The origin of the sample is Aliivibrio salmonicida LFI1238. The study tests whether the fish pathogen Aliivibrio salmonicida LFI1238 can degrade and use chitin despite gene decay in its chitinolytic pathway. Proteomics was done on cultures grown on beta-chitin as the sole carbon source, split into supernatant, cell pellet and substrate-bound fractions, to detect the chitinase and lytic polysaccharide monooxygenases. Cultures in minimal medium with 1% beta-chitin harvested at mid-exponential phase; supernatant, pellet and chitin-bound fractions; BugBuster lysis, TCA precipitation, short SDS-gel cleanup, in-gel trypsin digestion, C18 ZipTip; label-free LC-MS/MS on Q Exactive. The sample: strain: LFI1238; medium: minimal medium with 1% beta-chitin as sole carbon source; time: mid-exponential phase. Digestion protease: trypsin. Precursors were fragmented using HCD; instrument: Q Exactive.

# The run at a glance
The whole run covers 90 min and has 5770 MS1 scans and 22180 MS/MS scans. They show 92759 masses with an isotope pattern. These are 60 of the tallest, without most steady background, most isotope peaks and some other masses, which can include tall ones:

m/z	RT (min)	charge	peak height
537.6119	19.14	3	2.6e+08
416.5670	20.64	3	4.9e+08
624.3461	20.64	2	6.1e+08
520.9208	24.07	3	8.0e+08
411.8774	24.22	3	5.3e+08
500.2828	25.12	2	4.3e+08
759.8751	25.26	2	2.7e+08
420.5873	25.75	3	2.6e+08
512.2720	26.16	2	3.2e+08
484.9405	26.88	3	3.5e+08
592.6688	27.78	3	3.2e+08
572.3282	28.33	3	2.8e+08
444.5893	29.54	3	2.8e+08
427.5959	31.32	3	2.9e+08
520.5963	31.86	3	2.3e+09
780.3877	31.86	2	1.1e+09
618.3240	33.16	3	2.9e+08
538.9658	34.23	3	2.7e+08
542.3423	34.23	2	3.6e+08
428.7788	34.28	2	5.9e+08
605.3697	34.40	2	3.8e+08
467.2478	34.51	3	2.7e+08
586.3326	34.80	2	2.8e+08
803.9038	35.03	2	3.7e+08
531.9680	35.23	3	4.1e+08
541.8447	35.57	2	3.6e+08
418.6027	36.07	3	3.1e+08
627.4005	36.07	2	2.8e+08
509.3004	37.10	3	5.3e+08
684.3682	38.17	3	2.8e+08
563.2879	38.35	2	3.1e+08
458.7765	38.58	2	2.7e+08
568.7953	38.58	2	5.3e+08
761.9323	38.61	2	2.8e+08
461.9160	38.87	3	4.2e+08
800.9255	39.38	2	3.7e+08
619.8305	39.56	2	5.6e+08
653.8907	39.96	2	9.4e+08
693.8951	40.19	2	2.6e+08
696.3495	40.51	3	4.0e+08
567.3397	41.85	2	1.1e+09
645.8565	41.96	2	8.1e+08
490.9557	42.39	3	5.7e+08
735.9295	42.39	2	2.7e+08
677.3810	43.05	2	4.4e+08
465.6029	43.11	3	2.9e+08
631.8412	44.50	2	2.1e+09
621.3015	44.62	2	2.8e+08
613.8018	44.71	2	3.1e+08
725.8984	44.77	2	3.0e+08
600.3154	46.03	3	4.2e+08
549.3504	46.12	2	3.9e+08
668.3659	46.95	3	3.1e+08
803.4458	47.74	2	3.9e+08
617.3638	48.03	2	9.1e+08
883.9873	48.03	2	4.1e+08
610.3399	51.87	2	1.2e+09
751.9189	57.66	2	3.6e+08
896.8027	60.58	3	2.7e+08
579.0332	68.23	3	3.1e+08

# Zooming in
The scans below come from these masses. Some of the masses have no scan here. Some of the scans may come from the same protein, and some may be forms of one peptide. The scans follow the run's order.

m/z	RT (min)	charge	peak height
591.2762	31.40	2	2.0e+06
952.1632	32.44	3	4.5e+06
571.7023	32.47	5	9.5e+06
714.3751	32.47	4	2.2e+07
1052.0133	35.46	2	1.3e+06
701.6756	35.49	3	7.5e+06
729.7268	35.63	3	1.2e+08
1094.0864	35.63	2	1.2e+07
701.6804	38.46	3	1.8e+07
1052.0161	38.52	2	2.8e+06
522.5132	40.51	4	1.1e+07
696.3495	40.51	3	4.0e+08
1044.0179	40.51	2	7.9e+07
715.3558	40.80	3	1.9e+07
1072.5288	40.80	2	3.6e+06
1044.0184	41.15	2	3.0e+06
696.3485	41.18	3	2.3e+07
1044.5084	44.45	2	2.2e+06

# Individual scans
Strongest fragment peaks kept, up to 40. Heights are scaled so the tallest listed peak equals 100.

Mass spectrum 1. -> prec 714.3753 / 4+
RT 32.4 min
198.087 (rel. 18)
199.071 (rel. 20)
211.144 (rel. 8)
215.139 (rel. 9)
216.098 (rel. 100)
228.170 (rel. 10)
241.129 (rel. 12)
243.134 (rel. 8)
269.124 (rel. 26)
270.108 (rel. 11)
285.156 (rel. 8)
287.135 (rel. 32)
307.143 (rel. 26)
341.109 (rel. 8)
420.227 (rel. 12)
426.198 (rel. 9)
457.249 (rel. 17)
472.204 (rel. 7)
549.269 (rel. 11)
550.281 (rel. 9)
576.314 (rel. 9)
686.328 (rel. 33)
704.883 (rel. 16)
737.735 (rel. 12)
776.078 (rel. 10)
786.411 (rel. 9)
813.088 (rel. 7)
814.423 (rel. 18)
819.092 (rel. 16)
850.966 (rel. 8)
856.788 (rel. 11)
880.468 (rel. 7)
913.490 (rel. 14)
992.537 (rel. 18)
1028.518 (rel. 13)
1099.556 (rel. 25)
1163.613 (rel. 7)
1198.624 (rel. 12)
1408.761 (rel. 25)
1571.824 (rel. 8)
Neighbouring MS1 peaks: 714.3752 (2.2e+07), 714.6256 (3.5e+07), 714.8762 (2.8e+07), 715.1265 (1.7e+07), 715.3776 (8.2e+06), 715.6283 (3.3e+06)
Shortlist:
1. NTAIEDGGIGQVKYPLVADVKHEIC[Carbamidomethyl]K (prob. 0.99)
Protein: Thioredoxin peroxidase (VSAL_I2441, B6EK71)
Fragment ions: y2 +C[Carbamidomethyl]K at 307.14; y3 +I at 420.23; y4 +E at 549.27; y5 +H at 686.33; y6 +K at 814.42; y7 +V at 913.49; y7²⁺ at 457.25; y8 +D at 1028.52; y9 +A at 1099.56; y9²⁺ at 550.28; y10 +V at 1198.62; y12 +PL at 1408.76; y12²⁺ at 704.88; y13 +Y at 1571.82; y13²⁺ at 786.41; y17²⁺ at 992.54; y20³⁺ +GGI at 737.74; y21²⁺ +D at 1163.61; y21³⁺ at 776.08; y22³⁺ +E at 819.09; y23³⁺ +I at 856.79; y24³⁺ +A at 880.47; b2 +NT at 216.10; b3 +A at 287.14; b2-H2O at 198.09; b2-NH3 at 199.07; b3-H2O at 269.12; b3-NH3 at 270.11; int(PL) at 211.14; int(IE-CO) at 215.14; int(VK) at 228.17; int(IE) at 243.13; int(GQV) at 285.16

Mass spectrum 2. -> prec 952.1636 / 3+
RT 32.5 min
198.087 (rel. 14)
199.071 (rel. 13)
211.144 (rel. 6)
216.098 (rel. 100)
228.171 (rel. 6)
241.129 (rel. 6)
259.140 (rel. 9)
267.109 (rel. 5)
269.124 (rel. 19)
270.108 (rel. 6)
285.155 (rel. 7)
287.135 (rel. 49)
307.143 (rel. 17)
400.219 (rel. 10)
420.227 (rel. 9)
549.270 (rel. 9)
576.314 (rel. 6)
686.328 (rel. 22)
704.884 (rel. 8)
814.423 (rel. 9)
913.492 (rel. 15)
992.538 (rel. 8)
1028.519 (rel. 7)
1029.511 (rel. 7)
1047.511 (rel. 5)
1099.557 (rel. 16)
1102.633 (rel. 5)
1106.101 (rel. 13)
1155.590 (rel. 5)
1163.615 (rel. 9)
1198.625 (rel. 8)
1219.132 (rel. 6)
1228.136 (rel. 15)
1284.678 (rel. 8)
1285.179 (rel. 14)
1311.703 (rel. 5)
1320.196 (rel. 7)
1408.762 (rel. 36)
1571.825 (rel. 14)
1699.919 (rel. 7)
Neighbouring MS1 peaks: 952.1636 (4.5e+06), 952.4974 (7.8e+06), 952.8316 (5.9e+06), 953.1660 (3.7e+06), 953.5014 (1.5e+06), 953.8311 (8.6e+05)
The same neutral mass as scan 1, at another charge and at about the same time. Recurring here: scan 1's y8, y9, y10, y12, y12²⁺, y13, y17²⁺ and y21²⁺.
Shortlist:
1. NTAIEDGGIGQVKYPLVADVKHEIC[Carbamidomethyl]K (prob. 0.99)
Protein: Thioredoxin peroxidase (VSAL_I2441, B6EK71)
Fragment ions: y2 +C[Carbamidomethyl]K at 307.14; y3 +I at 420.23; y4 +E at 549.27; y5 +H at 686.33; y6 +K at 814.42; y7 +V at 913.49; y8 +D at 1028.52; y9 +A at 1099.56; y10 +V at 1198.63; y11 +L at 1311.70; y12 +P at 1408.76; y12²⁺ at 704.88; y13 +Y at 1571.83; y14 +K at 1699.92; y17²⁺ +GQV at 992.54; y20²⁺ +GGI at 1106.10; y21²⁺ +D at 1163.62; y22²⁺ +E at 1228.14; y23²⁺ +I at 1284.68; y24²⁺ +A at 1320.20; b2 +NT at 216.10; b3 +A at 287.14; b4 +I at 400.22; y22-H2O²⁺ at 1219.13; b2-H2O at 198.09; b2-NH3 at 199.07; b3-H2O at 269.12; b3-NH3 at 270.11; a3 at 259.14; int(PL) at 211.14; int(VK) at 228.17; int(HE) at 267.11; int(GQV) at 285.16; y23²⁺ 13C at 1285.18

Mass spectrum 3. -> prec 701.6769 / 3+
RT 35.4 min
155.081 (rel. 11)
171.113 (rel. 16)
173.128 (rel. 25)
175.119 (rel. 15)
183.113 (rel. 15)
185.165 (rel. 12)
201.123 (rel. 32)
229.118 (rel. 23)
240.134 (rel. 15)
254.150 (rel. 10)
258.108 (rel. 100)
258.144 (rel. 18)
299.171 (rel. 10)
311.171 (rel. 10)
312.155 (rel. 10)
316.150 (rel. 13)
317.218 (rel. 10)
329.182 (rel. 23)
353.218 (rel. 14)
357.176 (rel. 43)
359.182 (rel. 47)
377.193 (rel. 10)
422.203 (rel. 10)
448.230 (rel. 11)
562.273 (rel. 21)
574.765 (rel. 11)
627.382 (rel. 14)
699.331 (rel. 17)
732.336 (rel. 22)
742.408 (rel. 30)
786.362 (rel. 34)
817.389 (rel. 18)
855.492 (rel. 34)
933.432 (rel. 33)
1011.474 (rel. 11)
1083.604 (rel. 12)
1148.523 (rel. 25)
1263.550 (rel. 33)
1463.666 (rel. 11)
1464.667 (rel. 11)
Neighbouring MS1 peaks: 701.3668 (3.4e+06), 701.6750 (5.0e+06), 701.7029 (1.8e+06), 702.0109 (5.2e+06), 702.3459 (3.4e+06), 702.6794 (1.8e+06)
Shortlist:
1. GAEVIGISIDSQFSHNAW[Oxidation]R (prob. 0.90)
Protein: Thioredoxin peroxidase (VSAL_I2441, B6EK71)
Fragment ions: y1 +R at 175.12; y2 +W[Oxidation] at 377.19; y3 +A at 448.23; y4 +N at 562.27; y5 +H at 699.33; y6 +S at 786.36; y7 +F at 933.43; y9 +SQ at 1148.52; y9²⁺ at 574.77; y10 +D at 1263.55; y12 +SI at 1463.67; y12²⁺ at 732.34; y14²⁺ +GI at 817.39; b3 +GAE at 258.11; b4 +V at 357.18; y2-H2O at 359.18; a4 at 329.18; int(IG) at 171.11; int(IS-CO) at 173.13; int(IS-H2O) at 183.11; int(IS) at 201.12; int(EV) at 229.12; int(GIS-H2O) at 240.13; int(GIS) at 258.14; int(SID) at 316.15; y12 13C at 1464.67

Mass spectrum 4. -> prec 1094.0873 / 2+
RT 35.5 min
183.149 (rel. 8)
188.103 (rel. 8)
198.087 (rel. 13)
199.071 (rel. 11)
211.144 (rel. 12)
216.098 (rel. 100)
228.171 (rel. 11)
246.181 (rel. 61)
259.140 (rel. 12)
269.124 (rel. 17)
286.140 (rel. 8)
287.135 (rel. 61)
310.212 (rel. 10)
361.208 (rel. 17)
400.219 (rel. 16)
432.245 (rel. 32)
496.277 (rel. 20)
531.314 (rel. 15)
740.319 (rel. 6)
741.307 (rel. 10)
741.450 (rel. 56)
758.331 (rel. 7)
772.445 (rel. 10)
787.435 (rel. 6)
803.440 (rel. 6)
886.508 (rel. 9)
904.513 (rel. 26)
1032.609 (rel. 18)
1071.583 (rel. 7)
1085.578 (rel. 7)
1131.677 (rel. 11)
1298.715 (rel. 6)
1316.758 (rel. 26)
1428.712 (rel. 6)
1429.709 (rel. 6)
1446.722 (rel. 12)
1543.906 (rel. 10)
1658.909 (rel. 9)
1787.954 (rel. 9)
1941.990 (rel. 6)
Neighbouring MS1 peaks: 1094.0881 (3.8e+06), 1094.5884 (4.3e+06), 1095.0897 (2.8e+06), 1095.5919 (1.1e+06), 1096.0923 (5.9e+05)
Against scan 2, the neutral mass is about 667.31 Da lighter. Shared peaks include that scan's b2, b3 and b4. Shifted by that mass: that scan's y7 to 246.18 (y2 here), y8 to 361.21 (y3 here), y9 to 432.25 (y4 here), y10 to 531.31 (y5 here), y12 to 741.45 (y7 here).
Shortlist:
1. NTAIEDGGIGQVKYPLVADVK (prob. 0.99)
Protein: Thioredoxin peroxidase (VSAL_I2441, B6EK71)
Fragment ions: y2 +VK at 246.18; y3 +D at 361.21; y4 +A at 432.25; y5 +V at 531.31; y7 +PL at 741.45; y8 +Y at 904.51; y9 +K at 1032.61; y10 +V at 1131.68; y12 +GQ at 1316.76; y15²⁺ +GGI at 772.45; y16 +D at 1658.91; y17 +E at 1787.95; b2 +NT at 216.10; b3 +A at 287.14; b4 +I at 400.22; b8 at 758.33; b14 at 1446.72; b19 at 1941.99; y2-H2O at 228.17; y8-H2O at 886.51; b2-H2O at 198.09; b2-NH3 at 199.07; b3-H2O at 269.12; b8-H2O at 740.32; b8-NH3 at 741.31; b14-H2O at 1428.71; a2 at 188.10; a3 at 259.14; prec-NH3²⁺ at 1085.58; int(PL-CO) at 183.15; int(PL) at 211.14; int(VAD) at 286.14; int(PLV) at 310.21; int(PLVAD) at 496.28; b14-H2O 13C at 1429.71

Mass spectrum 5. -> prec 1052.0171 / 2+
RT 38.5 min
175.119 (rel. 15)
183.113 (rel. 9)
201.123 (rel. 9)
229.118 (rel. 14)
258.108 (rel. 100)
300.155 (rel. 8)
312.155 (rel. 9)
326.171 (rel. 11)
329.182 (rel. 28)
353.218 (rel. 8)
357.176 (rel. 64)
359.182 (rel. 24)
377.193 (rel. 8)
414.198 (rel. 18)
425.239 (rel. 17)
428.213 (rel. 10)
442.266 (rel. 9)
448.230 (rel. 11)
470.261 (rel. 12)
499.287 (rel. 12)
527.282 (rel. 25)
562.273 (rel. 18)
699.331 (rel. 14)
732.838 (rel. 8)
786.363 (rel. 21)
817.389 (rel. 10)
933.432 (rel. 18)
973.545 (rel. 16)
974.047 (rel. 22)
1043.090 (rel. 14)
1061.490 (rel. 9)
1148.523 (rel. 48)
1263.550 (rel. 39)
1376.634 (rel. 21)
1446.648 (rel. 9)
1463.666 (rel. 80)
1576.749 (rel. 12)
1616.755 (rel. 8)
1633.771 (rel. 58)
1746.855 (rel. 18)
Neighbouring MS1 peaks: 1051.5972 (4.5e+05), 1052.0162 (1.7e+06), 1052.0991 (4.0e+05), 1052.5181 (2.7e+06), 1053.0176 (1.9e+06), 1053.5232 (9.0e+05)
The same neutral mass as scan 3, in a different charge state, but 3 min later. Recurring here: that scan's y4, y5, y6, y7, y9, y10, y12 and y14²⁺.
Shortlist:
1. GAEVIGISIDSQFSHNAW[Oxidation]R (prob. 0.90)
Protein: Thioredoxin peroxidase (VSAL_I2441, B6EK71)
Fragment ions: y1 +R at 175.12; y2 +W[Oxidation] at 377.19; y3 +A at 448.23; y4 +N at 562.27; y5 +H at 699.33; y6 +S at 786.36; y7 +F at 933.43; y8 +Q at 1061.49; y9 +S at 1148.52; y10 +D at 1263.55; y11 +I at 1376.63; y12 +S at 1463.67; y13 +I at 1576.75; y14 +G at 1633.77; y14²⁺ at 817.39; y15 +I at 1746.86; b3 +GAE at 258.11; b4 +V at 357.18; b5 +I at 470.26; b6 +G at 527.28; y2-H2O at 359.18; y12-NH3 at 1446.65; y14-NH3 at 1616.76; a4 at 329.18; a5 at 442.27; a6 at 499.29; int(IS-H2O) at 183.11; int(IS) at 201.12; int(EV) at 229.12; int(AEV) at 300.16

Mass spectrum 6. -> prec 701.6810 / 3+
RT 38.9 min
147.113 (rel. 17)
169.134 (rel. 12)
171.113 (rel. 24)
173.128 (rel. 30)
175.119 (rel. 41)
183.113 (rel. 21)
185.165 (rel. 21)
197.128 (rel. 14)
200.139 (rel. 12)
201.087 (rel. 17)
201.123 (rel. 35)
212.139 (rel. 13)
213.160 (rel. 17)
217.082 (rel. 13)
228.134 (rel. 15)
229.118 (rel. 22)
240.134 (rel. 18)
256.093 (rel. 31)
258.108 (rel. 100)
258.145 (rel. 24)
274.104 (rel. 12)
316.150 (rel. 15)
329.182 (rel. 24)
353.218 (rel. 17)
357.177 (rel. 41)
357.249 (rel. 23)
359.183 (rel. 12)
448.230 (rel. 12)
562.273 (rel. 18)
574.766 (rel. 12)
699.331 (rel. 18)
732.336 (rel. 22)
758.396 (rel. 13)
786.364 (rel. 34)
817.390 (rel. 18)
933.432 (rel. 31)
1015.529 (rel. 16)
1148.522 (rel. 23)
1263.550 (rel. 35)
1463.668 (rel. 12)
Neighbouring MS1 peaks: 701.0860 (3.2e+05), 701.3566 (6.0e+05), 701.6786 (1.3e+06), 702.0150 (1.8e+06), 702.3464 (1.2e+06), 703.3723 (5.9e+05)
The same neutral mass as scan 5, at another charge and at about the same time. Shared peaks include that scan's y4, y5, y6, y7, y9, y10, y12 and y14²⁺.
Shortlist:
1. GAEVIGISIDSQFSHNAW[Oxidation]R (prob. 0.75)
Protein: Thioredoxin peroxidase (VSAL_I2441, B6EK71), if the peptide is right
Fragment ions: y1 +R at 175.12; y3 +AW[Oxidation] at 448.23; y4 +N at 562.27; y5 +H at 699.33; y6 +S at 786.36; y7 +F at 933.43; y9 +SQ at 1148.52; y9²⁺ at 574.77; y10 +D at 1263.55; y12 +SI at 1463.67; y12²⁺ at 732.34; y14²⁺ +GI at 817.39; b3 +GAE at 258.11; b4 +V at 357.18; y2-H2O at 359.18; a4 at 329.18; int(IG) at 171.11; int(IS-CO) at 173.13; int(IS-H2O) at 183.11; int(VI-CO) at 185.17; int(AE) at 201.09; int(IS) at 201.12; int(VI) at 213.16; int(EV) at 229.12; int(GIS-H2O) at 240.13; int(GIS) at 258.15; int(SID) at 316.15

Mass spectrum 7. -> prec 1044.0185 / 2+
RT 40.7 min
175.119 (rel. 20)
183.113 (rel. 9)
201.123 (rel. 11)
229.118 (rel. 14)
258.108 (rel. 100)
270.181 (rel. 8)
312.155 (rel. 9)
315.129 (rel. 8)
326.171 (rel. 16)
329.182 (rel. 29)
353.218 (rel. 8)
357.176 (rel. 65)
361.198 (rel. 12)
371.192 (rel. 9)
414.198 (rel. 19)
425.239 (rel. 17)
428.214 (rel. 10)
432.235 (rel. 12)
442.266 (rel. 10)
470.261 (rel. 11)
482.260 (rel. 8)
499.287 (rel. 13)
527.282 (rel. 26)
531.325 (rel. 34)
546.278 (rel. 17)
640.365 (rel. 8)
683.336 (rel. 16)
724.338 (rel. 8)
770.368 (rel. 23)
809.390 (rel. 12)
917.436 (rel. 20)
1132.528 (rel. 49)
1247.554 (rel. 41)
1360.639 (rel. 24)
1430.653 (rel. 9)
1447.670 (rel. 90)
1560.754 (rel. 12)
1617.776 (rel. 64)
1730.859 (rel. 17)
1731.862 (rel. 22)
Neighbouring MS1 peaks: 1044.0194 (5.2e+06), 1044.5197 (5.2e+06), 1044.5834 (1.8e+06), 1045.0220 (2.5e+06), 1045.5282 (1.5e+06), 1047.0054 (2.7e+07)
Relative to scan 3, the neutral mass is about 15.99 Da lighter. Shared peaks include scan 3's b3, b4 and y1. Moved by the same mass: scan 3's y2 to 361.20, y3 to 432.24, y4 to 546.28, y5 to 683.34, y6 to 770.37.
Shortlist:
1. GAEVIGISIDSQFSHNAWR (prob. 0.99)
Protein: Thioredoxin peroxidase (VSAL_I2441, B6EK71)
Fragment ions: y1 +R at 175.12; y2 +W at 361.20; y3 +A at 432.24; y4 +N at 546.28; y5 +H at 683.34; y6 +S at 770.37; y7 +F at 917.44; y9 +SQ at 1132.53; y10 +D at 1247.55; y11 +I at 1360.64; y12 +S at 1447.67; y12²⁺ at 724.34; y13 +I at 1560.75; y14 +G at 1617.78; y14²⁺ at 809.39; y15 +I at 1730.86; b3 +GAE at 258.11; b4 +V at 357.18; b5 +I at 470.26; b6 +G at 527.28; b7 +I at 640.37; y12-NH3 at 1430.65; a4 at 329.18; a5 at 442.27; a6 at 499.29; int(IS-H2O) at 183.11; int(IS) at 201.12; int(EV) at 229.12; int(VIG) at 270.18; y15 13C at 1731.86

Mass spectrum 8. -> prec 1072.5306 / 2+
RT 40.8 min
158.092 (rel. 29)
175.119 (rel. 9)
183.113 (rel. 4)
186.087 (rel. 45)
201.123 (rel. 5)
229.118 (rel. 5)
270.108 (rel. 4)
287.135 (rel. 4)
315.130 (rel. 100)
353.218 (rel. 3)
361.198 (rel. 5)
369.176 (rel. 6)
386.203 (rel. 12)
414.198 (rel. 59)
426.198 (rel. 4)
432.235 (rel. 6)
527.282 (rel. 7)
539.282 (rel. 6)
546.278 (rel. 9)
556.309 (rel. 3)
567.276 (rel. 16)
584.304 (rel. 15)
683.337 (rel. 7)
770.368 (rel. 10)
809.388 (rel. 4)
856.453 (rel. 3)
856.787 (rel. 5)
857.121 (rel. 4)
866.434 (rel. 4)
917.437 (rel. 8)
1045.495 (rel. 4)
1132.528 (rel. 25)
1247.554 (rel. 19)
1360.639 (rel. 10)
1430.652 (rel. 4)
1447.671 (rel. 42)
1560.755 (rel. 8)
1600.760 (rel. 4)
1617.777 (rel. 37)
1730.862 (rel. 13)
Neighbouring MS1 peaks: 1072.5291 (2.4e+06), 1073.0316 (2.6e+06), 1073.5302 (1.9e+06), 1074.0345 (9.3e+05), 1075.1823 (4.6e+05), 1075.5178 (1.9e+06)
Relative to scan 7, the neutral mass is about 57.02 Da heavier. Recurring here: scan 7's y9, y10, y11, y12, y13, y14, y14²⁺ and y15. Shifted by that mass: that scan's b3 to 315.13, b4 to 414.20, b5 to 527.28, b6 to 584.30.
Shortlist:
1. [Carbamidomethyl]-GAEVIGISIDSQFSHNAWR (prob. 0.75)
Protein: Thioredoxin peroxidase (VSAL_I2441, B6EK71), if the peptide is right
Fragment ions: y1 +R at 175.12; y2 +W at 361.20; y3 +A at 432.24; y4 +N at 546.28; y5 +H at 683.34; y6 +S at 770.37; y7 +F at 917.44; y8 +Q at 1045.50; y9 +S at 1132.53; y10 +D at 1247.55; y11 +I at 1360.64; y12 +S at 1447.67; y13 +I at 1560.76; y14 +G at 1617.78; y14²⁺ at 809.39; y15 +I at 1730.86; b2 +[Carbamidomethyl]-GA at 186.09; b3 +E at 315.13; b4 +V at 414.20; b5 +I at 527.28; b6 +G at 584.30; y12-NH3 at 1430.65; y14-NH3 at 1600.76; a2 at 158.09; a3 at 287.14; a4 at 386.20; a6 at 556.31; int(IS-H2O) at 183.11; int(IS) at 201.12; int(EV) at 229.12

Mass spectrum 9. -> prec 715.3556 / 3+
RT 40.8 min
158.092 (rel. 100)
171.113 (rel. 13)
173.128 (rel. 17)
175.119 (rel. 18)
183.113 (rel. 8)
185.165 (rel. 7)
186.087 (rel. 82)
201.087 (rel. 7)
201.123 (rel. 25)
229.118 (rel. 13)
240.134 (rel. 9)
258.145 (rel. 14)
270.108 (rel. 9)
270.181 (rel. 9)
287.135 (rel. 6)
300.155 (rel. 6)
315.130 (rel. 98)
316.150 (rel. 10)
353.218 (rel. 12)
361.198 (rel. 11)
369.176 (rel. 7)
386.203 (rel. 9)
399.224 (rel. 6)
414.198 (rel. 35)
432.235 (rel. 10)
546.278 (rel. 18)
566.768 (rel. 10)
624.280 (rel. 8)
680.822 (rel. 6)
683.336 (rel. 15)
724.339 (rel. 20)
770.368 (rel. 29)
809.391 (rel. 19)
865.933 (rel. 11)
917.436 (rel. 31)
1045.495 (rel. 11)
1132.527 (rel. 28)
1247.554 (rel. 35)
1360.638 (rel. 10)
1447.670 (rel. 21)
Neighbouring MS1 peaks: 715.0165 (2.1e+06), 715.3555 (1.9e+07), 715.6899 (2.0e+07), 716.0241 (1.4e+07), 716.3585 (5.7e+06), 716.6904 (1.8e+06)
Relative to scan 7, this peptide measures about 57.02 Da heavier. Recurring here: that scan's y6, y7, y9, y10, y11, y12, y12²⁺ and y14²⁺. Shifted by that mass: scan 7's b3 to 315.13, b4 to 414.20.
Shortlist:
1. [Carbamidomethyl]-GAEVIGISIDSQFSHNAWR (prob. 0.75)
Protein: Thioredoxin peroxidase (VSAL_I2441, B6EK71), if the peptide is right
Fragment ions: y1 +R at 175.12; y2 +W at 361.20; y3 +A at 432.24; y4 +N at 546.28; y5 +H at 683.34; y6 +S at 770.37; y7 +F at 917.44; y8 +Q at 1045.50; y9 +S at 1132.53; y9²⁺ at 566.77; y10 +D at 1247.55; y10²⁺ at 624.28; y11 +I at 1360.64; y11²⁺ at 680.82; y12 +S at 1447.67; y12²⁺ at 724.34; y14²⁺ +GI at 809.39; y15²⁺ +I at 865.93; b2 +[Carbamidomethyl]-GA at 186.09; b3 +E at 315.13; b4 +V at 414.20; a2 at 158.09; a3 at 287.14; a4 at 386.20; int(IG) at 171.11; int(IS-CO) at 173.13; int(IS-H2O) at 183.11; int(AE) at 201.09; int(IS) at 201.12; int(EV) at 229.12; int(GIS-H2O) at 240.13; int(GIS) at 258.15; int(VIG) at 270.18; int(AEV) at 300.16; int(SID) at 316.15; int(EVIG) at 399.22

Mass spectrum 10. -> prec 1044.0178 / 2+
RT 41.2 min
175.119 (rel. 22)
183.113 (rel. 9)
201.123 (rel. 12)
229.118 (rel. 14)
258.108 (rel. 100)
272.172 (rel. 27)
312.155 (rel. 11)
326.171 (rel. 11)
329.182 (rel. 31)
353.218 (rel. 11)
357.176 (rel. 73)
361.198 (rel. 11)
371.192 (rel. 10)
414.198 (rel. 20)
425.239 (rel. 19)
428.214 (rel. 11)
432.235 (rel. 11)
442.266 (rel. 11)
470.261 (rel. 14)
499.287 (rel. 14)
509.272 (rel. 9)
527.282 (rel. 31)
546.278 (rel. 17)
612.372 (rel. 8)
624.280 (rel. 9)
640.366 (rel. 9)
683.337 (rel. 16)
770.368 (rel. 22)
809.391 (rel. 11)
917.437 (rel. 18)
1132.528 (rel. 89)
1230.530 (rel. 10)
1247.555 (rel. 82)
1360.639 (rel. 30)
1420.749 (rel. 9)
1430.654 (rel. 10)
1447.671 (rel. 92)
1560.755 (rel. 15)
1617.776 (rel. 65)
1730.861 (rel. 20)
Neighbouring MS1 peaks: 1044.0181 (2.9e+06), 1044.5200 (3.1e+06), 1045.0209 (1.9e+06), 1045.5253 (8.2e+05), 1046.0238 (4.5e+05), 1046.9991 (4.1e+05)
Same precursor as scan 7 and at about the same time. Shared peaks include that scan's y9, y10, y11, y12, y13, y14, y14²⁺ and y15.
Shortlist:
1. GAEVIGISIDSQFSHNAWR (prob. 0.99)
Protein: Thioredoxin peroxidase (VSAL_I2441, B6EK71)
Fragment ions: y1 +R at 175.12; y2 +W at 361.20; y3 +A at 432.24; y4 +N at 546.28; y5 +H at 683.34; y6 +S at 770.37; y7 +F at 917.44; y9 +SQ at 1132.53; y10 +D at 1247.56; y10²⁺ at 624.28; y11 +I at 1360.64; y12 +S at 1447.67; y13 +I at 1560.76; y14 +G at 1617.78; y14²⁺ at 809.39; y15 +I at 1730.86; b3 +GAE at 258.11; b4 +V at 357.18; b5 +I at 470.26; b6 +G at 527.28; b7 +I at 640.37; y10-NH3 at 1230.53; y12-NH3 at 1430.65; b6-H2O at 509.27; a4 at 329.18; a5 at 442.27; a6 at 499.29; a7 at 612.37; int(IS-H2O) at 183.11; int(IS) at 201.12; int(EV) at 229.12

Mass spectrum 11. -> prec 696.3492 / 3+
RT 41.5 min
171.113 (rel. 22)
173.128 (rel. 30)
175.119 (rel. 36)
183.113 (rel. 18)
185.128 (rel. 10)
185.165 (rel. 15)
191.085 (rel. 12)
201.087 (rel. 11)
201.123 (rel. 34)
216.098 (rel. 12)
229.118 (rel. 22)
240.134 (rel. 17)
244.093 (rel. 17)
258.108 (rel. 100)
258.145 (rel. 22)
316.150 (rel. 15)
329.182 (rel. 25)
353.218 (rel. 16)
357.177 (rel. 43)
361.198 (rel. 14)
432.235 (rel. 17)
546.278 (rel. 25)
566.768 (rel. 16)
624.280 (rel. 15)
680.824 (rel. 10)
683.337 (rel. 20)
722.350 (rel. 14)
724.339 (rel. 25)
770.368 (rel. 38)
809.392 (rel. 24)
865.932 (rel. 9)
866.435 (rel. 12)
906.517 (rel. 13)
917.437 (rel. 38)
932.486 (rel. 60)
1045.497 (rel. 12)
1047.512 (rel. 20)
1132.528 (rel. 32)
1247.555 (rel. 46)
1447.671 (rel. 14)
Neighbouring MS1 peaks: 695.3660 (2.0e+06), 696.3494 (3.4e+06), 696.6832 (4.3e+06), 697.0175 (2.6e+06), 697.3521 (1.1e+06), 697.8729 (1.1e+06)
Same neutral mass as scan 7, at another charge. Recurring here: scan 7's y5, y6, y7, y9, y10, y12, y12²⁺ and y14²⁺.
Shortlist:
1. GAEVIGISIDSQFSHNAWR (prob. 0.99)
Protein: Thioredoxin peroxidase (VSAL_I2441, B6EK71)
Fragment ions: y1 +R at 175.12; y2 +W at 361.20; y3 +A at 432.24; y4 +N at 546.28; y5 +H at 683.34; y6 +S at 770.37; y7 +F at 917.44; y8 +Q at 1045.50; y9 +S at 1132.53; y9²⁺ at 566.77; y10 +D at 1247.56; y10²⁺ at 624.28; y11²⁺ +I at 680.82; y12 +S at 1447.67; y12²⁺ at 724.34; y14²⁺ +GI at 809.39; y15²⁺ +I at 865.93; b3 +GAE at 258.11; b4 +V at 357.18; a4 at 329.18; int(IG) at 171.11; int(IS-CO) at 173.13; int(IS-H2O) at 183.11; int(AE) at 201.09; int(IS) at 201.12; int(SQ) at 216.10; int(EV) at 229.12; int(GIS-H2O) at 240.13; int(GIS) at 258.15; int(SID) at 316.15; y15²⁺ 13C at 866.44

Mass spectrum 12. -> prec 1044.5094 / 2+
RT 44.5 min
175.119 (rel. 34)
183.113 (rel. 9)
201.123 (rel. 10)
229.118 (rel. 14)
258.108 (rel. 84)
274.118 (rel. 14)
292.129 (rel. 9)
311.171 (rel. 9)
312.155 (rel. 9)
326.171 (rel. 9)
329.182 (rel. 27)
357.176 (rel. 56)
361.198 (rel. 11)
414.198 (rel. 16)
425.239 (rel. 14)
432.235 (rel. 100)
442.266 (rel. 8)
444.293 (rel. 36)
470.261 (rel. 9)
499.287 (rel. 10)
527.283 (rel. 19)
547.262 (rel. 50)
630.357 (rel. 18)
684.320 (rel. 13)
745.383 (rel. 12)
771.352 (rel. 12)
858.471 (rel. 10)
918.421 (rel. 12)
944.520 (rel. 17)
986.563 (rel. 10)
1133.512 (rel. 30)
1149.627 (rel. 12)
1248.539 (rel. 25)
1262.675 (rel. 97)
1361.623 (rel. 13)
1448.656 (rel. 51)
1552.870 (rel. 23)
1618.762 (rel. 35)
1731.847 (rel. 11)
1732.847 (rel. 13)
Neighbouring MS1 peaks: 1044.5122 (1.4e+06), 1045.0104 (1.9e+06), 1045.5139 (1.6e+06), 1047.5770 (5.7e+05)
Against scan 11, the neutral mass is about 0.98 Da heavier. Recurring here: that scan's b3, b4, y1, y2 and y3. Shifted by that mass: that scan's y4 to 547.26, y5 to 684.32, y6 to 771.35, y7 to 918.42, y9 to 1133.51.
Shortlist:
1. GAEVIGISIDSQFSHN[Deamidated]AWR (prob. 0.99)
Protein: Thioredoxin peroxidase (VSAL_I2441, B6EK71)
Fragment ions: y1 +R at 175.12; y2 +W at 361.20; y3 +A at 432.24; y4 +N[Deamidated] at 547.26; y5 +H at 684.32; y6 +S at 771.35; y7 +F at 918.42; y9 +SQ at 1133.51; y10 +D at 1248.54; y11 +I at 1361.62; y12 +S at 1448.66; y14 +GI at 1618.76; y15 +I at 1731.85; b3 +GAE at 258.11; b4 +V at 357.18; b5 +I at 470.26; b6 +G at 527.28; a4 at 329.18; a5 at 442.27; a6 at 499.29; int(IS-H2O) at 183.11; int(IS) at 201.12; int(EV) at 229.12; y15 13C at 1732.85

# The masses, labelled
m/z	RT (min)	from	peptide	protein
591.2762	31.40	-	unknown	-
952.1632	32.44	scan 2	NTAIEDGGIGQVKYPLVADVKHEIC[Carbamidomethyl]K	Thioredoxin peroxidase (B6EK71)
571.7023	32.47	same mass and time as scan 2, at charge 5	NTAIEDGGIGQVKYPLVADVKHEIC[Carbamidomethyl]K	Thioredoxin peroxidase (B6EK71)
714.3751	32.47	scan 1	NTAIEDGGIGQVKYPLVADVKHEIC[Carbamidomethyl]K	Thioredoxin peroxidase (B6EK71)
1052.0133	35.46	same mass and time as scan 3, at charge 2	GAEVIGISIDSQFSHNAW[Oxidation]R	Thioredoxin peroxidase (B6EK71)
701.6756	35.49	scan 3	GAEVIGISIDSQFSHNAW[Oxidation]R	Thioredoxin peroxidase (B6EK71)
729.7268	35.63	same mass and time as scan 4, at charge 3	NTAIEDGGIGQVKYPLVADVK	Thioredoxin peroxidase (B6EK71)
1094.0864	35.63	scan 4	NTAIEDGGIGQVKYPLVADVK	Thioredoxin peroxidase (B6EK71)
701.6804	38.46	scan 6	GAEVIGISIDSQFSHNAW[Oxidation]R (uncertain)	Thioredoxin peroxidase (B6EK71), if the peptide is right
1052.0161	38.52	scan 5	GAEVIGISIDSQFSHNAW[Oxidation]R	Thioredoxin peroxidase (B6EK71)
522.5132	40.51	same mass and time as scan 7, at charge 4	GAEVIGISIDSQFSHNAWR	Thioredoxin peroxidase (B6EK71)
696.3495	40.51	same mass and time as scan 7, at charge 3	GAEVIGISIDSQFSHNAWR	Thioredoxin peroxidase (B6EK71)
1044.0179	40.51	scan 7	GAEVIGISIDSQFSHNAWR	Thioredoxin peroxidase (B6EK71)
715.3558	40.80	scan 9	[Carbamidomethyl]-GAEVIGISIDSQFSHNAWR (uncertain)	Thioredoxin peroxidase (B6EK71), if the peptide is right
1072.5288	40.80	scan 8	[Carbamidomethyl]-GAEVIGISIDSQFSHNAWR (uncertain)	Thioredoxin peroxidase (B6EK71), if the peptide is right
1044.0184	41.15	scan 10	GAEVIGISIDSQFSHNAWR	Thioredoxin peroxidase (B6EK71)
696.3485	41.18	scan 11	GAEVIGISIDSQFSHNAWR	Thioredoxin peroxidase (B6EK71)
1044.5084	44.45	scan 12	GAEVIGISIDSQFSHN[Deamidated]AWR	Thioredoxin peroxidase (B6EK71)

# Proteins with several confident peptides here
- Scans 1, 2, 3, 4, 5, 7, 10, 11 and 12: 3 peptides of Thioredoxin peroxidase (VSAL_I2441, B6EK71). These scans cover residues 68-112 of its 202 residues. Scans 6, 8 and 9 may belong here too.